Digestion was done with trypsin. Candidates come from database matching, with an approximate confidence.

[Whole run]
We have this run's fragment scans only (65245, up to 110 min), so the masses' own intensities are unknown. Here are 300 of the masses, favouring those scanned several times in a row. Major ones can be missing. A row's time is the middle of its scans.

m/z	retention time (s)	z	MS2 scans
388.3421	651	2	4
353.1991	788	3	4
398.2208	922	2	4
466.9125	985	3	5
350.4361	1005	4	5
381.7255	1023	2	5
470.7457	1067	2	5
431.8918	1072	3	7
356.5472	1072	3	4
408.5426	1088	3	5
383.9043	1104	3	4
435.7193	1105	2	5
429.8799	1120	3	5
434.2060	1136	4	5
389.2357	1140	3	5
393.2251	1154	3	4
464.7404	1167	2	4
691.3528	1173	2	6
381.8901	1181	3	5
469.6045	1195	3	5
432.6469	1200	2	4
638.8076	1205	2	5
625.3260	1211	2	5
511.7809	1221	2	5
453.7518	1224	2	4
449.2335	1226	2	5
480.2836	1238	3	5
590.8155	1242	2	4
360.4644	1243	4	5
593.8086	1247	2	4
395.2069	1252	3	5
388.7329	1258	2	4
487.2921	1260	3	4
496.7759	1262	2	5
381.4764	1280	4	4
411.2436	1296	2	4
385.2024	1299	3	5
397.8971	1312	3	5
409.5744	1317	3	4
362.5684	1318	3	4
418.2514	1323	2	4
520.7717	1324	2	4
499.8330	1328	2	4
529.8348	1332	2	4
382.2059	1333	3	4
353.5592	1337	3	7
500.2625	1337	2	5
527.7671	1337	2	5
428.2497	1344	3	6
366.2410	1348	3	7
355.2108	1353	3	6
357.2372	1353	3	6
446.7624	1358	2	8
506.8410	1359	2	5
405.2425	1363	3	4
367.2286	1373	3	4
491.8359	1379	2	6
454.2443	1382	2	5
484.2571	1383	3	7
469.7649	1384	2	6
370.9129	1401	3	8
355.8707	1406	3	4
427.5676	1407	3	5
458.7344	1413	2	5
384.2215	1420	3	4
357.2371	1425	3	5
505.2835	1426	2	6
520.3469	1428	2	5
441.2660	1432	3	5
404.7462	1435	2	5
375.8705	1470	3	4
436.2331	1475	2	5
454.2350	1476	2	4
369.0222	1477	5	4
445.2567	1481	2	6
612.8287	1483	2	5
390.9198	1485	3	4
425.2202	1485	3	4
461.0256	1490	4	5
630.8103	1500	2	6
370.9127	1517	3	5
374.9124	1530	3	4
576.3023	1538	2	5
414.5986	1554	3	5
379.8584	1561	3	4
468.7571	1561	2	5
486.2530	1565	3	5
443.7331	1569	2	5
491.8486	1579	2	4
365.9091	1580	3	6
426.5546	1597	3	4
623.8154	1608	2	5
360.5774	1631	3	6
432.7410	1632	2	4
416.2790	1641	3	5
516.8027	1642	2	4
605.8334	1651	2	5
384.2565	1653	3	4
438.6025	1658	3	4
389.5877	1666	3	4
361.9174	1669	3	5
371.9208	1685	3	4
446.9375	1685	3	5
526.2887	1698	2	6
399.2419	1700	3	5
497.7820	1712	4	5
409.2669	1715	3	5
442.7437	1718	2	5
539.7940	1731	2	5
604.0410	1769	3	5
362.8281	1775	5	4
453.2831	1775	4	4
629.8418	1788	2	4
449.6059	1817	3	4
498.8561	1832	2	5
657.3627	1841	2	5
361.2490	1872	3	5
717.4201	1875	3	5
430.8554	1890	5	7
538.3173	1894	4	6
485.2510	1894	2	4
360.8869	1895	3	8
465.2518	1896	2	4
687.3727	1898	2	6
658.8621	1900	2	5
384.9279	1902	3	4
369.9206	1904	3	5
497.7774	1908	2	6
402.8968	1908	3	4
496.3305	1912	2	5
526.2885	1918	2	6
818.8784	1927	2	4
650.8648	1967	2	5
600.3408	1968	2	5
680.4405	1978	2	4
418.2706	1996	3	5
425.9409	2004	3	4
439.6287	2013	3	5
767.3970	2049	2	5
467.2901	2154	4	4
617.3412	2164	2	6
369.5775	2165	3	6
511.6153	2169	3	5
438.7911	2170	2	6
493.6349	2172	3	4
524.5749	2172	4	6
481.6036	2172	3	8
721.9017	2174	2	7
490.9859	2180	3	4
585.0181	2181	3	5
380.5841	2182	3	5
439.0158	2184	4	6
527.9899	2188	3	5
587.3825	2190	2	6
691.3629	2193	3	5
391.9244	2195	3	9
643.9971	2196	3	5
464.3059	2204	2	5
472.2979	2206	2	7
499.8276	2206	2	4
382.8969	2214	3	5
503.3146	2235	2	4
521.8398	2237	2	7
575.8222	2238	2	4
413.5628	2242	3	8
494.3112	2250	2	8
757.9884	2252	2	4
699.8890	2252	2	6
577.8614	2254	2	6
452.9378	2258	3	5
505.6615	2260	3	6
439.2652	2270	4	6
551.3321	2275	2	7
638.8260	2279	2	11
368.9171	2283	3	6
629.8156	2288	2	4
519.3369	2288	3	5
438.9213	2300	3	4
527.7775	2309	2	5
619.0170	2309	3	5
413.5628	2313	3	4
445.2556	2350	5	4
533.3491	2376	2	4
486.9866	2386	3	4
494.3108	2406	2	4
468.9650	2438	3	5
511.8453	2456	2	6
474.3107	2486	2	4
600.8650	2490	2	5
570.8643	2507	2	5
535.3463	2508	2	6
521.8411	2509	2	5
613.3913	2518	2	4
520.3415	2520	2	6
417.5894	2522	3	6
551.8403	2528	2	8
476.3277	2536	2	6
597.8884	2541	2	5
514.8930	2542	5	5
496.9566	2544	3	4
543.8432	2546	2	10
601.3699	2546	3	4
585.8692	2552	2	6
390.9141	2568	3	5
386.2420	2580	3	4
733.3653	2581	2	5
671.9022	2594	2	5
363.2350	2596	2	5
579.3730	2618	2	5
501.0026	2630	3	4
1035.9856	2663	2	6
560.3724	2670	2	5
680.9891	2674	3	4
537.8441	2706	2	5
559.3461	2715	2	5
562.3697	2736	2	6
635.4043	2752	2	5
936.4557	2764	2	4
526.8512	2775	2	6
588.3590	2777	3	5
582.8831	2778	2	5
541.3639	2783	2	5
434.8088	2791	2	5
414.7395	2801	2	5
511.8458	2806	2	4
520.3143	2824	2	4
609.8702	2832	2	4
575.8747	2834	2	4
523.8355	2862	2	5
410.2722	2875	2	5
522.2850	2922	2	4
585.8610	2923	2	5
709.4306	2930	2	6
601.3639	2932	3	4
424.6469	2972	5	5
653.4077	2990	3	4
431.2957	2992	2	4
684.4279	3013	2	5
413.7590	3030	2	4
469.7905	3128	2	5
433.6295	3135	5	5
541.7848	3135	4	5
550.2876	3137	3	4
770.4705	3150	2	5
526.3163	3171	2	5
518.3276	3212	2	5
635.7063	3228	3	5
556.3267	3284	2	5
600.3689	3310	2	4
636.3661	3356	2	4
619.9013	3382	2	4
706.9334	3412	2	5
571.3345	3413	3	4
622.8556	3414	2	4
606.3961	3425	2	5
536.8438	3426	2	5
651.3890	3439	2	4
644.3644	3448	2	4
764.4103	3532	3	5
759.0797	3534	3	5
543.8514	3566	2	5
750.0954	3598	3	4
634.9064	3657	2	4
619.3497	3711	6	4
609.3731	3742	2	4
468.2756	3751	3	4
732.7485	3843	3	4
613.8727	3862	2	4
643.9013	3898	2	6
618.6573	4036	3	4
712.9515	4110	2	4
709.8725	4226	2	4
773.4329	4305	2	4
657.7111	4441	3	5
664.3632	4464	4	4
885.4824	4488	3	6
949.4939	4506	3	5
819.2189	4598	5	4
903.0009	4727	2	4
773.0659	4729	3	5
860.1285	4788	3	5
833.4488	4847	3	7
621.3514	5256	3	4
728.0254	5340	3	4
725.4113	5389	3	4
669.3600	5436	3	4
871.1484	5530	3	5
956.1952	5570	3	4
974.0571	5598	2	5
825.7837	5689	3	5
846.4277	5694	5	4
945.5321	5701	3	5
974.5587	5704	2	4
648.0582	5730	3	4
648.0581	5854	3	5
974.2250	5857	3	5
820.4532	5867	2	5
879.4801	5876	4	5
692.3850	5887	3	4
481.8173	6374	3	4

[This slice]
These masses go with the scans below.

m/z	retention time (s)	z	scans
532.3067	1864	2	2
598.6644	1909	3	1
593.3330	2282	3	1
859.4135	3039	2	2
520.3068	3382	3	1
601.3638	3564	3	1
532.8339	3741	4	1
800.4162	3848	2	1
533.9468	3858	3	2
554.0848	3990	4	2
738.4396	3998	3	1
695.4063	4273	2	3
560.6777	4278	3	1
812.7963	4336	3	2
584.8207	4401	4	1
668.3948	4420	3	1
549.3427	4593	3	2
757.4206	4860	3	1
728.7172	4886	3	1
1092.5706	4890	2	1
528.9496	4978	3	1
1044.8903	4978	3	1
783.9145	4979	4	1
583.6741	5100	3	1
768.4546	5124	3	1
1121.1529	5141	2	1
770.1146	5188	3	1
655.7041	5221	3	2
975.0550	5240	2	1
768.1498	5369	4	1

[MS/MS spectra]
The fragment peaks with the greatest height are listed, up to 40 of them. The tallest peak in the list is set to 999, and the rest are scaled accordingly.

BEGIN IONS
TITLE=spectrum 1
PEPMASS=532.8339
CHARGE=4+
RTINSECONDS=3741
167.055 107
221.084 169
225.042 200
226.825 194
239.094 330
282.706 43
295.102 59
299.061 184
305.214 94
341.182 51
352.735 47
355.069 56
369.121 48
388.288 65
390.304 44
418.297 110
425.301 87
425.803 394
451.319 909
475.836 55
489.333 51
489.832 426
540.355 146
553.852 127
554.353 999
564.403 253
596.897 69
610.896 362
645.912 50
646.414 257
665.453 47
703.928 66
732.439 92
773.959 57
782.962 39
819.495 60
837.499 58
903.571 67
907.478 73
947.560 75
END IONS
Leading candidate: (tmtpro)-LK(tmtpro)QELAN(deam)GTLK(tmtpro) - 0.99
Identified fragments:
451.319: y1
564.403: y2
282.706: y2 2+
665.453: y3
837.499: y5
418.297: b1
425.803: b2 2+
489.832: b3 2+
554.353: b4 2+
610.896: b5 2+
646.414: b6 2+
703.928: b7 2+
732.439: b8 2+
782.962: b9 2+
352.735: y4-H2O 2+
819.495: y5-H2O
773.959: b9-H2O 2+
390.304: a1
305.214: intact tag

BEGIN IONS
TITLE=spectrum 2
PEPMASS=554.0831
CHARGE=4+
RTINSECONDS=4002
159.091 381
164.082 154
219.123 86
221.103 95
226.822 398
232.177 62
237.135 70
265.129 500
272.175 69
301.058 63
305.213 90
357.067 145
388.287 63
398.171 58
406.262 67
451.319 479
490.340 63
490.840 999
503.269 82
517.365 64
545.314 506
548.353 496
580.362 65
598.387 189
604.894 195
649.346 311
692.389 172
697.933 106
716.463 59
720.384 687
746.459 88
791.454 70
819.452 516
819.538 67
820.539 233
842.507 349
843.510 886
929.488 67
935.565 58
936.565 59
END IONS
Leading candidate: (tmtpro)-TEGGAVWLDPK(tmtpro)K(tmtpro) - 0.99
Identified fragments:
451.319: y1
490.840: y3 2+
548.353: y4 2+
604.894: y5 2+
697.933: y6 2+
406.262: b1
649.346: b4
720.384: b5
819.452: b6
692.389: a5
791.454: a6
159.091: W immonium
305.213: intact tag

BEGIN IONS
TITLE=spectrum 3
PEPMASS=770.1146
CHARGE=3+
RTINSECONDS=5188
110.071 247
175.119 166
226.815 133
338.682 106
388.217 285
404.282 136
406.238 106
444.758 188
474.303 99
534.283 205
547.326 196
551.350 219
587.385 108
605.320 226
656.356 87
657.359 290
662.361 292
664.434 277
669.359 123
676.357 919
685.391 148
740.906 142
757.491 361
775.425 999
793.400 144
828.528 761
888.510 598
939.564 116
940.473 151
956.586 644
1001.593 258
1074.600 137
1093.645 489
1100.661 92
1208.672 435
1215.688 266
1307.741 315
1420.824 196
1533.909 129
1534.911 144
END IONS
Leading candidate: (tmtpro)-NDAAVLLVDHQAGLLSLVR - 0.99
Identified fragments:
175.119: y1
474.303: y4
587.385: y5
757.491: y7
828.528: y8
956.586: y9
1093.645: y10
547.326: y10 2+
1208.672: y11
1307.741: y12
1420.824: y13
1533.909: y14
534.283: b2
605.320: b3
676.357: b4
775.425: b5
888.510: b6
1001.593: b7
1100.661: b8
1215.688: b9
740.906: b11 2+
939.564: y9-NH3
110.071: H immonium
1534.911: y14 M+1
Likely also present: (tmtpro)-VFIM(ox)DDAEQFMPNYLR (3+, m/z 770.38): b2 551.350, y5 662.361, b3 664.434, y6 793.400, y7 940.473

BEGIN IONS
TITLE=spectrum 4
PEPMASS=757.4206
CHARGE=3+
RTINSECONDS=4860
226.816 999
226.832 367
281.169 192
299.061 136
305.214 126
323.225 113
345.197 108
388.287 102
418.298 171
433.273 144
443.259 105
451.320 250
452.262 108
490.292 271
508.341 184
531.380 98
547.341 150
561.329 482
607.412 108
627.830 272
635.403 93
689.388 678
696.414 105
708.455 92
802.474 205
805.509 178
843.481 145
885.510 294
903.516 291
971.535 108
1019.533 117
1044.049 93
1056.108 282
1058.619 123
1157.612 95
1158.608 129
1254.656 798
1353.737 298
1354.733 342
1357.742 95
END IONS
Leading candidate: (tmtpro)-QGAQLTLPGEQFLTHAVR - 0.99
Identified fragments:
696.414: y6
843.481: y7
971.535: y8
1157.612: y10
1254.656: y11
627.830: y11 2+
433.273: b1
490.292: b2
561.329: b3
689.388: b4
802.474: b5
903.516: b6
885.510: b6-H2O
305.214: intact tag
1158.608: y10 M+1

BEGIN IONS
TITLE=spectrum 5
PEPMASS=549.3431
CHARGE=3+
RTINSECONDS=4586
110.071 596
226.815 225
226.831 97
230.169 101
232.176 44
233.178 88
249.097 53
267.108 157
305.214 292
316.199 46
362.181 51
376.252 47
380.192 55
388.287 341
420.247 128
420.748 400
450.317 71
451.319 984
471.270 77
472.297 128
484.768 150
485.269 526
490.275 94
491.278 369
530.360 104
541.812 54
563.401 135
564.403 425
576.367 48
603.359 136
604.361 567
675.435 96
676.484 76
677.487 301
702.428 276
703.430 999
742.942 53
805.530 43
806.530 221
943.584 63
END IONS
Leading candidate: (tmtpro)-ADLVHEILK(tmtpro) - 0.99
Identified fragments:
451.319: y1
564.403: y2
677.487: y3
806.530: y4
943.584: y5
472.297: y5 2+
376.252: b1
491.278: b2
604.361: b3
703.430: b4
420.748: b5 2+
485.269: b6 2+
541.812: b7 2+
576.367: a3
675.435: a4
249.097: int. HE-H2O
267.108: int. HE
362.181: int. HEI-H2O
380.192: int. HEI
110.071: H immonium
305.214: intact tag

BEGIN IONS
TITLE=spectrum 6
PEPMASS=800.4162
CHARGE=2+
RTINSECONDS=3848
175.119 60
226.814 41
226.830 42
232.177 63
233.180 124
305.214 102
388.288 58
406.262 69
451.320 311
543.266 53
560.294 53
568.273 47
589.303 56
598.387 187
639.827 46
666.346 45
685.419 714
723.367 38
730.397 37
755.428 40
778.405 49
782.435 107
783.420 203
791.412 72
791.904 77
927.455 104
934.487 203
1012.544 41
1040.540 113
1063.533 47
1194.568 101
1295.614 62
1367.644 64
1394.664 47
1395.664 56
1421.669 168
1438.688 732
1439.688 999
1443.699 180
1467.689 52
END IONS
Leading candidate: (tmtpro)-TMEGFGIHTFR - 0.99
Identified fragments:
175.119: y1
560.294: y4
730.397: y6
934.487: y8
1063.533: y9
1194.568: y10
406.262: b1
666.346: b3
723.367: b4
927.455: b6
1040.540: b7
589.303: b8 2+
639.827: b9 2+
543.266: y4-NH3
1012.544: a7
791.412: p-H2O 2+
791.904: p-NH3 2+
305.214: intact tag

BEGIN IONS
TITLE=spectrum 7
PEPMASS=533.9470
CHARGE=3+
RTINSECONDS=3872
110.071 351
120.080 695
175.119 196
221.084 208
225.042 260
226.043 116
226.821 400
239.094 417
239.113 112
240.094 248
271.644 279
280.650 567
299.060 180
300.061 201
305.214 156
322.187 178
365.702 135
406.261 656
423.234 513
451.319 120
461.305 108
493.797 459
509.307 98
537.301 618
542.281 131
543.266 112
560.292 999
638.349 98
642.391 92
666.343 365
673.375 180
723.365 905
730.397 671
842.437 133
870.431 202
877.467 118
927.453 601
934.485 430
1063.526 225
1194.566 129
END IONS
Same neutral mass as scan 6, in a different charge state and at about the same time. The peaks in common include that scan's b4, b6, y1, y4, y6, y8, y9 and y10.
Leading candidate: (tmtpro)-TMEGFGIHTFR - 0.99
Identified fragments:
175.119: y1
322.187: y2
423.234: y3
560.292: y4
280.650: y4 2+
673.375: y5
730.397: y6
365.702: y6 2+
877.467: y7
934.485: y8
1063.526: y9
1194.566: y10
406.261: b1
537.301: b2
666.343: b3
723.365: b4
870.431: b5
927.453: b6
542.281: y4-H2O
543.266: y4-NH3
271.644: y4-H2O 2+
509.307: a2
638.349: a3
842.437: a5
239.113: int. HT
110.071: H immonium
120.080: F immonium
305.214: intact tag

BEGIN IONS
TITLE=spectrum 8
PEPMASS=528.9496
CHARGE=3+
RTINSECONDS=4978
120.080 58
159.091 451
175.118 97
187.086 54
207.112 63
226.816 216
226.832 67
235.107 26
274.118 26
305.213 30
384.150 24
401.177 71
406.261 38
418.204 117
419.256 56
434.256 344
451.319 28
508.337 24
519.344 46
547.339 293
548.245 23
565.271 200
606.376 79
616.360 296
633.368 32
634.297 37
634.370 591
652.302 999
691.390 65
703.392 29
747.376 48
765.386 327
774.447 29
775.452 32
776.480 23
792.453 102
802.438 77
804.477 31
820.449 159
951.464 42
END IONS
Leading candidate: (tmtpro)-ELSWLSFNER - 0.99
Identified fragments:
175.118: y1
418.204: y3
565.271: y4
652.302: y5
765.386: y6
951.464: y7
434.256: b1
547.339: b2
634.370: b3
820.449: b4
401.177: y3-NH3
548.245: y4-NH3
634.297: y5-H2O
747.376: y6-H2O
616.360: b3-H2O
802.438: b4-H2O
406.261: a1
519.344: a2
606.376: a3
792.453: a4
207.112: int. SF-CO
235.107: int. SF
274.118: int. SW
120.080: F immonium
159.091: W immonium
305.213: intact tag

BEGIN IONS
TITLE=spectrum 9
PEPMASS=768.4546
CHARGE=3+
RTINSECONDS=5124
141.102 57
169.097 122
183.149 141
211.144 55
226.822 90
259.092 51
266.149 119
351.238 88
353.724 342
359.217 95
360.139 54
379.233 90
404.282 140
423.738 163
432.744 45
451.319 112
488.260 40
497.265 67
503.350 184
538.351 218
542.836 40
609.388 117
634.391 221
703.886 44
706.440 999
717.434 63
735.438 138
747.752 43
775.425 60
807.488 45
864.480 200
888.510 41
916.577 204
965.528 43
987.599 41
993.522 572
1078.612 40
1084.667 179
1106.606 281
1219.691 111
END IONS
Leading candidate: (tmtpro)-VVMTEELLPAPIPASK(tmtpro) - 0.99
Identified fragments:
451.319: y1
538.351: y2
609.388: y3
706.440: y4
353.724: y4 2+
916.577: y6
1084.667: y8
542.836: y8 2+
404.282: b1
503.350: b2
634.391: b3
735.438: b4
864.480: b5
993.522: b6
1106.606: b7
1219.691: b8
717.434: b4-H2O
965.528: a6
1078.612: a7
141.102: int. PA-CO
169.097: int. PA
183.149: int. LP-CO
211.144: int. LP
259.092: int. EE
266.149: int. PAP
360.139: int. TEE
379.233: int. LPAP

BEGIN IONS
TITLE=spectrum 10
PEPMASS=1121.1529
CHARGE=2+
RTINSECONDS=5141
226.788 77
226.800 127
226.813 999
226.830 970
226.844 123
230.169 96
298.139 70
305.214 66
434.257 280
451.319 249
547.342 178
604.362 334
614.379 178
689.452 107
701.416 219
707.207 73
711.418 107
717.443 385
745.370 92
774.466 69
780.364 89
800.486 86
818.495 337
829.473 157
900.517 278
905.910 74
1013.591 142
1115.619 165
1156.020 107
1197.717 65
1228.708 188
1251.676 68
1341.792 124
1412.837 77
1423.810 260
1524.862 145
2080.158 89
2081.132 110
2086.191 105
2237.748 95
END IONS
Leading candidate: (tmtpro)-ELGITPEALIAQSYK(tmtpro) - 0.99
Identified fragments:
451.319: y1
614.379: y2
701.416: y3
829.473: y4
900.517: y5
1013.591: y6
1197.717: y8
1423.810: y10
1524.862: y11
434.257: b1
547.342: b2
604.362: b3
717.443: b4
818.495: b5
1115.619: b8
1228.708: b9
1341.792: b10
1412.837: b11
800.486: b5-H2O
689.452: a4
298.139: int. PEA
305.214: intact tag

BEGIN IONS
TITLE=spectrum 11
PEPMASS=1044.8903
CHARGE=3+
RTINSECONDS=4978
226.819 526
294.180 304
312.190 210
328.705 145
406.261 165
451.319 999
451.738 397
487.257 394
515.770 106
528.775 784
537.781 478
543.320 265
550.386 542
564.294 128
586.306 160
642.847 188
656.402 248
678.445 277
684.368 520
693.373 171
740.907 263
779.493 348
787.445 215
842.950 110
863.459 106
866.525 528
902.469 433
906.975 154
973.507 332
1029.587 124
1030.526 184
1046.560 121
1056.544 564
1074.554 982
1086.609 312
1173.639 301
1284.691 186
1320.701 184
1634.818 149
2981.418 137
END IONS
Leading candidate: (tmtpro)-THLMDATPLTLGQEFSGYSTQVK(tmtpro) - 0.99
Identified fragments:
451.319: y1
550.386: y2
678.445: y3
779.493: y4
866.525: y5
1029.587: y6
1086.609: y7
1173.639: y8
1320.701: y9
1634.818: y12
406.261: b1
543.320: b2
656.402: b3
328.705: b3 2+
787.445: b4
902.469: b5
451.738: b5 2+
973.507: b6
487.257: b6 2+
1074.554: b7
537.781: b7 2+
586.306: b8 2+
1284.691: b9
642.847: b9 2+
693.373: b10 2+
906.975: b14 2+
1056.544: b7-H2O
528.775: b7-H2O 2+
684.368: b10-H2O 2+
740.907: b11-H2O 2+
1046.560: a7
294.180: int. TPL-H2O
312.190: int. TPL

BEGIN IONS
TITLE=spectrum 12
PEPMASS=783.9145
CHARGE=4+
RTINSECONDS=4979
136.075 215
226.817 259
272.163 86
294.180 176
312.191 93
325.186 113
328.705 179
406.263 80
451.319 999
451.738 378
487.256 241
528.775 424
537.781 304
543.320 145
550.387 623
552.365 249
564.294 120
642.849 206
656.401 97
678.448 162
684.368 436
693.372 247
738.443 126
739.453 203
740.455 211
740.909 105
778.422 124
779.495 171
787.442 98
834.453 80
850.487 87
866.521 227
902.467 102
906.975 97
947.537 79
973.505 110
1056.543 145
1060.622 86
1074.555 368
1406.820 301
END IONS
Same neutral mass as scan 11, at another charge and at about the same time. The peaks in common include scan 11's b9 2+, b10 2+, b14 2+, y1, y2, y3, y4 and y5.
Leading candidate: (tmtpro)-THLMDATPLTLGQEFSGYSTQVK(tmtpro) - 0.99
Identified fragments:
451.319: y1
550.387: y2
678.448: y3
779.495: y4
866.521: y5
406.263: b1
543.320: b2
272.163: b2 2+
656.401: b3
328.705: b3 2+
787.442: b4
902.467: b5
451.738: b5 2+
973.505: b6
487.256: b6 2+
1074.555: b7
537.781: b7 2+
642.849: b9 2+
693.372: b10 2+
778.422: b12 2+
906.975: b14 2+
1056.543: b7-H2O
528.775: b7-H2O 2+
684.368: b10-H2O 2+
740.909: b11-H2O 2+
294.180: int. TPL-H2O
312.191: int. TPL
136.075: Y immonium

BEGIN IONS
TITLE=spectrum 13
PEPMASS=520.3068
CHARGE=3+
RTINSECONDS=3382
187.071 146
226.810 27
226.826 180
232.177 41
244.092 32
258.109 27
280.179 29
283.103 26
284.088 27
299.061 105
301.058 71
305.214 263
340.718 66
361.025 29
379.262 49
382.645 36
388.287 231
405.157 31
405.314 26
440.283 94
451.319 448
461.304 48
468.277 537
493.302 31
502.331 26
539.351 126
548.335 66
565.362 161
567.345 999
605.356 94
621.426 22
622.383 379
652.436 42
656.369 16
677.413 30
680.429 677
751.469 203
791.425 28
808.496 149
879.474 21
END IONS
Leading candidate: (tmtpro)-YVLAGEGNK(tmtpro) - 0.99
Identified fragments:
451.319: y1
565.362: y2
622.383: y3
468.277: b1
567.345: b2
680.429: b3
751.469: b4
548.335: y2-NH3
605.356: y3-NH3
791.425: y5-NH3
440.283: a1
539.351: a2
652.436: a3
187.071: int. GE
244.092: int. GEG
258.109: int. AGE
305.214: intact tag

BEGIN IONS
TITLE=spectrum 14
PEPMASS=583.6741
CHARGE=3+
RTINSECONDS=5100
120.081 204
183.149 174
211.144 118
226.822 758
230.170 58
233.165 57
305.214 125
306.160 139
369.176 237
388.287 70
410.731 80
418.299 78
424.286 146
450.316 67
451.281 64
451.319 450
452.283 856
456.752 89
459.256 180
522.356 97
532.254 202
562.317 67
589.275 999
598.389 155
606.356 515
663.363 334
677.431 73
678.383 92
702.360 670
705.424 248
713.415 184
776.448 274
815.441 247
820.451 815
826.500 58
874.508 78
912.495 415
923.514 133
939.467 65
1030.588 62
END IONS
Leading candidate: (tmtpro)-TEAGLFIDFK(tmtpro) - 0.95
Identified fragments:
451.319: y1
598.389: y2
713.415: y3
826.500: y4
663.363: b4
776.448: b5
923.514: b6
120.081: F immonium
305.214: intact tag

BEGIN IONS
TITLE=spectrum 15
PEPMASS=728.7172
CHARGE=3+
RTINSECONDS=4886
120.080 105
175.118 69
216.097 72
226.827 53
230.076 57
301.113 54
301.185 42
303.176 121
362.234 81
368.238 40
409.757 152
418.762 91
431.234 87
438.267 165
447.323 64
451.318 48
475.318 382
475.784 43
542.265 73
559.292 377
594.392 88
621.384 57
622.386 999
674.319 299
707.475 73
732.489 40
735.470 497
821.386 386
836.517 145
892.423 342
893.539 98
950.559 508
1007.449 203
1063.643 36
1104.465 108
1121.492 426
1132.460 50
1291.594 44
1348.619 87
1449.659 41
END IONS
Leading candidate: (tmtpro)-GIFITGGINDAFDQQGAR - 0.99
Identified fragments:
175.118: y1
303.176: y3
431.234: y4
559.292: y5
674.319: y6
821.386: y7
892.423: y8
1007.449: y9
1121.492: y10
1291.594: y12
1348.619: y13
1449.659: y14
362.234: b1
475.318: b2
622.386: b3
735.470: b4
836.517: b5
893.539: b6
950.559: b7
1063.643: b8
542.265: y5-NH3
1104.465: y10-NH3
447.323: a2
594.392: a3
707.475: a4
216.097: int. TGG
230.076: int. ND
301.113: int. NDA
120.080: F immonium

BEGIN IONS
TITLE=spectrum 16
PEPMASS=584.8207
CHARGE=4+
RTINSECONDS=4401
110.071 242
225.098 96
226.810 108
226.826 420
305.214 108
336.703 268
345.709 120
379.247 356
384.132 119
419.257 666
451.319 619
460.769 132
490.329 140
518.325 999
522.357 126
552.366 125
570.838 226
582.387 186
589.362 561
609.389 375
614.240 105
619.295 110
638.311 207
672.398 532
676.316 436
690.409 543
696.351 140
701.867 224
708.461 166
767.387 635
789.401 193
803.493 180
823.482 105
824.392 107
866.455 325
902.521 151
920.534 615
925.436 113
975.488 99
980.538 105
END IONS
Leading candidate: (tmtpro)-NVATLMVMDHPDVGTK(tmtpro) - 0.99
Identified fragments:
451.319: y1
552.366: y2
609.389: y3
708.461: y4
823.482: y5
920.534: y6
460.769: y6 2+
701.867: y10 2+
767.387: y11 2+
419.257: b1
518.325: b2
589.362: b3
690.409: b4
803.493: b5
902.521: y6-H2O
672.398: b4-H2O
490.329: a2
384.132: int. MDH
110.071: H immonium
305.214: intact tag

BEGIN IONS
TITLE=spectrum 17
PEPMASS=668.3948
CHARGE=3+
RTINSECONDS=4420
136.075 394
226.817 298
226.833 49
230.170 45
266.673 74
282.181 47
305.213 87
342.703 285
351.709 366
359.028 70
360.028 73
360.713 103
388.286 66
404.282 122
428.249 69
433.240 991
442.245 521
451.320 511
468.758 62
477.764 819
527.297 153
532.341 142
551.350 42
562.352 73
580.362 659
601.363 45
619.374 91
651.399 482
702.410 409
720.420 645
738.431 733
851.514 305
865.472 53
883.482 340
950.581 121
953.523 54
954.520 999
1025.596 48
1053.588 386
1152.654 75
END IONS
Leading candidate: (tmtpro)-VQSTYAVVLSAEK(tmtpro) - 0.99
Identified fragments:
451.320: y1
580.362: y2
651.399: y3
738.431: y4
851.514: y5
950.581: y6
404.282: b1
532.341: b2
619.374: b3
720.420: b4
883.482: b5
954.520: b6
1053.588: b7
1152.654: b8
562.352: y2-H2O
360.713: y4-H2O 2+
601.363: b3-H2O
702.410: b4-H2O
865.472: b5-H2O
1025.596: a7
136.075: Y immonium
305.213: intact tag

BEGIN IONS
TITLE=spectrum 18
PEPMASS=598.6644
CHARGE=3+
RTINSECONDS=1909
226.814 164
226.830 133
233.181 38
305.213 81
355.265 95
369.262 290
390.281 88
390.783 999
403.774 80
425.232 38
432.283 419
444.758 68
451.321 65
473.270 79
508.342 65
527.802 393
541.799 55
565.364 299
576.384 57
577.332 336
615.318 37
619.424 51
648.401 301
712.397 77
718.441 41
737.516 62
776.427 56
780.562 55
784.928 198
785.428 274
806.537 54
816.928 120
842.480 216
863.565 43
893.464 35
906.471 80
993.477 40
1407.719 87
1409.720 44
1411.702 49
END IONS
Leading candidate: (tmtpro)-K(tmtpro)C(triox)GHM(ox)GGK(tmtpro) - 0.90
Identified fragments:
451.321: y1
508.342: y2
565.364: y3
712.397: y4
425.232: y5 2+
906.471: y6
737.516: b1
369.262: b1 2+
444.758: b2 2+
473.270: b3 2+
541.799: b4 2+
615.318: b5 2+
648.401: y4-CH4SO
842.480: y6-CH4SO
993.477: y7-CH4SO
577.332: p-CH4SO 3+
305.213: intact tag

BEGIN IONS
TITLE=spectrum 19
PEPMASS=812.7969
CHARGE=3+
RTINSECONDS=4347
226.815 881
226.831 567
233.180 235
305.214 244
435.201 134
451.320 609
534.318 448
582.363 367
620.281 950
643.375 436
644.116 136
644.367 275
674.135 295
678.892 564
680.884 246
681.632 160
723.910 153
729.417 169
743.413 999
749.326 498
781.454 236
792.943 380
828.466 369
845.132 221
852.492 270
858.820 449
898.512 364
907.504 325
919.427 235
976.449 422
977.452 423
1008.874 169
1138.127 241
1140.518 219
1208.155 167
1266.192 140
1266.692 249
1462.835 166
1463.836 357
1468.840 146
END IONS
Leading candidate: (tmtpro)-K(tmtpro)TNDFAAEVAAQMK(tmtpro) - 0.99
Identified fragments:
451.320: y1
582.363: y2
781.454: y4
852.492: y5
534.318: b4 2+
643.375: b6 2+
678.892: b7 2+
743.413: b8 2+
792.943: b9 2+
828.466: b10 2+
305.214: intact tag

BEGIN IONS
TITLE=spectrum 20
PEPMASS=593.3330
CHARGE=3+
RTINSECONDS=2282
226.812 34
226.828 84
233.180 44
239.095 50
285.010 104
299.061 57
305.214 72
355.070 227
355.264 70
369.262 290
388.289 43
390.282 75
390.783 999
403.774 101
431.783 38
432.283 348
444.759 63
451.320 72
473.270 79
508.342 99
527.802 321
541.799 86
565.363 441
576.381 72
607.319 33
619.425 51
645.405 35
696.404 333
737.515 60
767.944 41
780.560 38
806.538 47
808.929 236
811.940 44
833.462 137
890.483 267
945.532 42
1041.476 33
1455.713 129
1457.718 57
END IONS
Relative to scan 18, the neutral mass is about 15.99 Da lighter. The peaks in common include that scan's b1, b1 2+, b2 2+, b3 2+, b4 2+, y1, y2 and y3. Moved by the same mass, divided by the ion's charge: scan 18's b5 2+ to 607.319, y4 to 696.404, y6 to 890.483.
Leading candidate: (tmtpro)-K(tmtpro)C(triox)GHMGGK(tmtpro) - 0.90
Identified fragments:
451.320: y1
508.342: y2
565.363: y3
696.404: y4
833.462: y5
890.483: y6
1041.476: y7
737.515: b1
369.262: b1 2+
444.759: b2 2+
945.532: b3
473.270: b3 2+
541.799: b4 2+
607.319: b5 2+
305.214: intact tag

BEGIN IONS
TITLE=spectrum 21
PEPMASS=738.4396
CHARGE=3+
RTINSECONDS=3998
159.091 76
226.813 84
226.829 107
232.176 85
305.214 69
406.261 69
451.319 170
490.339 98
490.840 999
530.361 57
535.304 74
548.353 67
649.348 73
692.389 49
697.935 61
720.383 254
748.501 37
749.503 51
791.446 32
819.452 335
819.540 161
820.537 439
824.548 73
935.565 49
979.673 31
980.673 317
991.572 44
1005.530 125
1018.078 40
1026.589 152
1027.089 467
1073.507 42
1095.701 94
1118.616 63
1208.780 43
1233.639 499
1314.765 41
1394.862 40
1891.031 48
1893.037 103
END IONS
Same neutral mass as scan 2, in a different charge state and at about the same time. The peaks in common include scan 2's b1, b4, b5, b6, y1, y3 2+, y4 2+ and y6 2+.
Leading candidate: (tmtpro)-TEGGAVWLDPK(tmtpro)K(tmtpro) - 0.99
Identified fragments:
451.319: y1
980.673: y3
490.840: y3 2+
1095.701: y4
548.353: y4 2+
1208.780: y5
1394.862: y6
697.935: y6 2+
406.261: b1
535.304: b2
649.348: b4
720.383: b5
819.452: b6
1005.530: b7
1118.616: b8
1233.639: b9
692.389: a5
530.361: int. PK(tmtpro)
159.091: W immonium
305.214: intact tag

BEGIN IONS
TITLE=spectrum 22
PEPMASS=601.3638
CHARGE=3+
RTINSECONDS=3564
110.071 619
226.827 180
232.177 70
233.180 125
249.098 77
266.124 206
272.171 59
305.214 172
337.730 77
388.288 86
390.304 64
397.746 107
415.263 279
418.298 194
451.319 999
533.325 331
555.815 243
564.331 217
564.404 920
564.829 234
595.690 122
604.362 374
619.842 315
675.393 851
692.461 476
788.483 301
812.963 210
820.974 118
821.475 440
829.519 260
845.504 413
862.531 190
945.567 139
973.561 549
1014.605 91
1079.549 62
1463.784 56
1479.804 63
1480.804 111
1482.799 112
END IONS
Leading candidate: (tmtpro)-LDAALGQHQIK(tmtpro) - 0.99
Identified fragments:
451.319: y1
564.404: y2
692.461: y3
829.519: y4
415.263: y4 2+
1014.605: y6
418.298: b1
533.325: b2
604.362: b3
675.393: b4
788.483: b5
845.504: b6
973.561: b7
555.815: b8 2+
619.842: b9 2+
390.304: a1
945.567: a7
595.690: p-NH3 3+
266.124: int. QH
110.071: H immonium
305.214: intact tag

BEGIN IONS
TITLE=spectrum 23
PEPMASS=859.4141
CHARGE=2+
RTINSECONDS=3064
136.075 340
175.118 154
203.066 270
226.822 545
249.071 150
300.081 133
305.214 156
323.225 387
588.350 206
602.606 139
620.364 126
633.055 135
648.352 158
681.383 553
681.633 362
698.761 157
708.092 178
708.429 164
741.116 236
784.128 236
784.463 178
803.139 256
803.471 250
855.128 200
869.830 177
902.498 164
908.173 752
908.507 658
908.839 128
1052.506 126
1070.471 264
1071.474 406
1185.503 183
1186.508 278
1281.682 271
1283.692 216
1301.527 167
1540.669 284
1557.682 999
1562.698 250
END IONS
Leading candidate: (tmtpro)-LDDTSSEFNTQ(deam)R - 0.55; (tmtpro)-LDDTSSEFN(deam)TQR - 0.10; something unlisted - 0.35
Positional isomers that this scan does not fully resolve.
Identified fragments (top candidate):
175.118: y1
1070.471: y9
1185.503: y10
648.352: b3
1052.506: b7
620.364: a3
305.214: intact tag

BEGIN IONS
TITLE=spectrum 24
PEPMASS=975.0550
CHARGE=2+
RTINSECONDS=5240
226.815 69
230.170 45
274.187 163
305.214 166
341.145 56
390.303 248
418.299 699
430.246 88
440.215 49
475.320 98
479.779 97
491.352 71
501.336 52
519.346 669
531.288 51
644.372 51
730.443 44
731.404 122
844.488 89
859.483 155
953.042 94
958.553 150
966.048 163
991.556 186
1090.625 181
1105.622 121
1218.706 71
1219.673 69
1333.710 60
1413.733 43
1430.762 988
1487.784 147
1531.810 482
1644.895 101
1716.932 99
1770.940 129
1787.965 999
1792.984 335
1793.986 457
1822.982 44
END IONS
Leading candidate: (tmtpro)-LTPNEVFLSIQEVR - 0.99
Identified fragments:
274.187: y2
531.288: y4
644.372: y5
731.404: y6
844.488: y7
991.556: y8
1090.625: y9
1219.673: y10
1333.710: y11
1430.762: y12
1531.810: y13
418.299: b1
519.346: b2
730.443: b4
859.483: b5
958.553: b6
1105.622: b7
1218.706: b8
1413.733: y12-NH3
501.336: b2-H2O
390.303: a1
491.352: a2
966.048: p-H2O 2+
341.145: int. PNE
440.215: int. PNEV
305.214: intact tag

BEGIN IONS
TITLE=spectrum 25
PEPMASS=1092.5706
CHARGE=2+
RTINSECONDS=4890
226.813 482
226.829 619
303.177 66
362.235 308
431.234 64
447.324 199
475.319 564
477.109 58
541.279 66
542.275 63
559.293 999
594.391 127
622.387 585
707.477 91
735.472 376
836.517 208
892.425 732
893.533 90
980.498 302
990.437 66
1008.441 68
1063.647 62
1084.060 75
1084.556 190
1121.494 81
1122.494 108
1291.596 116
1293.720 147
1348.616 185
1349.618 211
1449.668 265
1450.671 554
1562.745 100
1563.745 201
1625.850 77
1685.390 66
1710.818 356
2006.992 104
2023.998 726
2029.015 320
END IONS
Same neutral mass as scan 15, in a different charge state and at about the same time. The peaks in common include that scan's y3, y4, y5, y8, y10, y12, y13 and y14.
Leading candidate: (tmtpro)-GIFITGGINDAFDQQGAR - 0.99
Identified fragments:
303.177: y3
431.234: y4
559.293: y5
892.425: y8
1121.494: y10
1291.596: y12
1348.616: y13
1449.668: y14
1562.745: y15
362.235: b1
475.319: b2
622.387: b3
735.472: b4
836.517: b5
893.533: b6
1063.647: b8
1625.850: b13
447.324: a2
594.391: a3
707.477: a4
1084.060: p-NH3 2+
1084.556: p-NH3 2+ M+1
1122.494: y10 M+1
1349.618: y13 M+1

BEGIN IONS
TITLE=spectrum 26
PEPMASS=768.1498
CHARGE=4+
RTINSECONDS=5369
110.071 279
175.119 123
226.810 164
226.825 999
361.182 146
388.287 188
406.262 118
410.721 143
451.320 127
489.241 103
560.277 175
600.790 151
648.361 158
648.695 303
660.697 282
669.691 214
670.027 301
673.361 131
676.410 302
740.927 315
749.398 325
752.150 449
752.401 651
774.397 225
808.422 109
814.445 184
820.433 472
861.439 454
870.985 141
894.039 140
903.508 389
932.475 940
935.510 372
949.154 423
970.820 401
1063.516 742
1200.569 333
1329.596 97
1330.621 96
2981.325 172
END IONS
Leading candidate: (tmtpro)-TVEDAVK(tmtpro)EM(ox)LEHMASTLAQGER - 0.99
Identified fragments:
175.119: y1
361.182: y3
489.241: y4
560.277: y5
673.361: y6
861.439: y8
932.475: y9
1063.516: y10
1200.569: y11
600.790: y11 2+
406.262: b1
749.398: b4
820.433: b5
676.410: b7 2+
740.927: b8 2+
814.445: b9 2+
870.985: b10 2+
935.510: b11 2+
669.691: b12 3+
752.150: p-CH4SO 4+
110.071: H immonium
670.027: b12 3+ M+1
752.401: p-CH4SO 4+ M+1

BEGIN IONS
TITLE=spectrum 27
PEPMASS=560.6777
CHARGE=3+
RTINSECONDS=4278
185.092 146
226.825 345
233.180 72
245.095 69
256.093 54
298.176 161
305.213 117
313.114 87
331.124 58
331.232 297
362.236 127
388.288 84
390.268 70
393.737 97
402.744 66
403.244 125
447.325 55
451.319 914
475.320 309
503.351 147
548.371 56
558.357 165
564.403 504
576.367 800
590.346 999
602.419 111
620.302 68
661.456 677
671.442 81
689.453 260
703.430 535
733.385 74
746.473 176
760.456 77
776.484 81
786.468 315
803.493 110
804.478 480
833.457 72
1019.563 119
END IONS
Leading candidate: (tmtpro)-GLTIGGTDPLK(tmtpro) - 0.99
Identified fragments:
451.319: y1
564.403: y2
661.456: y3
331.232: y3 2+
776.484: y4
362.236: b1
475.320: b2
576.367: b3
689.453: b4
746.473: b5
803.493: b6
1019.563: b8
558.357: b3-H2O
671.442: b4-H2O
447.325: a2
548.371: a3
331.124: int. GGTD
305.213: intact tag

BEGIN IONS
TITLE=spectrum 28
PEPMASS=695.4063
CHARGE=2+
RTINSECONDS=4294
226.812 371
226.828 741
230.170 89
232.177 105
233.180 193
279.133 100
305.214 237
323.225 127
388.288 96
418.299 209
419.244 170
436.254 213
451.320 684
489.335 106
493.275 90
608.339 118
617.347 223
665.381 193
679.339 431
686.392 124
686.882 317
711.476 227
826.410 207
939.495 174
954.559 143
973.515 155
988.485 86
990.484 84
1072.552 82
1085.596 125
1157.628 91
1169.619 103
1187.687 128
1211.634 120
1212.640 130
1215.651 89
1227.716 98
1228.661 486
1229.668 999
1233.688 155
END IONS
Leading candidate: not identified

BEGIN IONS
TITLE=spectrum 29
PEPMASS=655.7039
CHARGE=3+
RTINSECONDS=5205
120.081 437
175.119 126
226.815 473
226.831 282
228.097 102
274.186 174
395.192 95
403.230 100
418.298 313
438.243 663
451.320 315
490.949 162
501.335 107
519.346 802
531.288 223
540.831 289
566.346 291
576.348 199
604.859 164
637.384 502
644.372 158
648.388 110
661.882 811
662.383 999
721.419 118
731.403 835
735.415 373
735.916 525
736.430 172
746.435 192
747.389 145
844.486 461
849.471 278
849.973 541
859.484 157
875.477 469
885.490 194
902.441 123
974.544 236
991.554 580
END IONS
Against scan 24, the neutral mass is about 15.99 Da heavier. The peaks in common include that scan's b1, b2, y2, y4, y5, y6, y7 and y8. Shifted by that mass: that scan's b4 to 746.435, b5 to 875.477, b6 to 974.544.
Leading candidate: (tmtpro)-LTP(ox)NEVFLSIQEVR - 0.75; something unlisted - 0.25
Identified fragments:
175.119: y1
274.186: y2
403.230: y3
531.288: y4
644.372: y5
731.403: y6
844.486: y7
991.554: y8
418.298: b1
519.346: b2
746.435: b4
875.477: b5
974.544: b6
501.335: b2-H2O
120.081: F immonium

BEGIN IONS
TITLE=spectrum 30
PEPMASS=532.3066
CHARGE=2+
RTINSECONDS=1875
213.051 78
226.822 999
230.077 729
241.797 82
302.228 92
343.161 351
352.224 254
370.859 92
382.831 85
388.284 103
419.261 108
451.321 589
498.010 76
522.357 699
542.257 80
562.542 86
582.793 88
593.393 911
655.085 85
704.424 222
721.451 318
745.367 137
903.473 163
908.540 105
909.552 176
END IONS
Leading candidate: NDIQAAK(tmtpro) - 0.99
Identified fragments:
451.321: y1
522.357: y2
593.393: y3
721.451: y4
230.077: b2
343.161: b3
542.257: b5
704.424: y4-NH3
213.051: b2-NH3

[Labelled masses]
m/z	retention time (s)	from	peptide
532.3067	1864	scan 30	NDIQAAK(tmtpro)
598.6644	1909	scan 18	(tmtpro)-K(tmtpro)C(triox)GHM(ox)GGK(tmtpro)
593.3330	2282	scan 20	(tmtpro)-K(tmtpro)C(triox)GHMGGK(tmtpro)
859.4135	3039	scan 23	(tmtpro)-LDDTSSEFNTQ(deam)R (uncertain)
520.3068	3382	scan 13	(tmtpro)-YVLAGEGNK(tmtpro)
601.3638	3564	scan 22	(tmtpro)-LDAALGQHQIK(tmtpro)
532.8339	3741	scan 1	(tmtpro)-LK(tmtpro)QELAN(deam)GTLK(tmtpro)
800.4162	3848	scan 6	(tmtpro)-TMEGFGIHTFR
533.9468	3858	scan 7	(tmtpro)-TMEGFGIHTFR
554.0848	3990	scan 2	(tmtpro)-TEGGAVWLDPK(tmtpro)K(tmtpro)
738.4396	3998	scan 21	(tmtpro)-TEGGAVWLDPK(tmtpro)K(tmtpro)
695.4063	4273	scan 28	unassigned
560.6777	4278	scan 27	(tmtpro)-GLTIGGTDPLK(tmtpro)
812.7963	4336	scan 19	(tmtpro)-K(tmtpro)TNDFAAEVAAQMK(tmtpro)
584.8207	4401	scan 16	(tmtpro)-NVATLMVMDHPDVGTK(tmtpro)
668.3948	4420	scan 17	(tmtpro)-VQSTYAVVLSAEK(tmtpro)
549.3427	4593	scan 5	(tmtpro)-ADLVHEILK(tmtpro)
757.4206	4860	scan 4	(tmtpro)-QGAQLTLPGEQFLTHAVR
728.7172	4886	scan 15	(tmtpro)-GIFITGGINDAFDQQGAR
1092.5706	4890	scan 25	(tmtpro)-GIFITGGINDAFDQQGAR
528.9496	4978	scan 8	(tmtpro)-ELSWLSFNER
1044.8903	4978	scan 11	(tmtpro)-THLMDATPLTLGQEFSGYSTQVK(tmtpro)
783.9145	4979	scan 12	(tmtpro)-THLMDATPLTLGQEFSGYSTQVK(tmtpro)
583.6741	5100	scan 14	(tmtpro)-TEAGLFIDFK(tmtpro)
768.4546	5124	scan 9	(tmtpro)-VVMTEELLPAPIPASK(tmtpro)
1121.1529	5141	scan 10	(tmtpro)-ELGITPEALIAQSYK(tmtpro)
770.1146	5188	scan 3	(tmtpro)-NDAAVLLVDHQAGLLSLVR
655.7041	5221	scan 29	(tmtpro)-LTP(ox)NEVFLSIQEVR (uncertain)
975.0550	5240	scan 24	(tmtpro)-LTPNEVFLSIQEVR
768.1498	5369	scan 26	(tmtpro)-TVEDAVK(tmtpro)EM(ox)LEHMASTLAQGER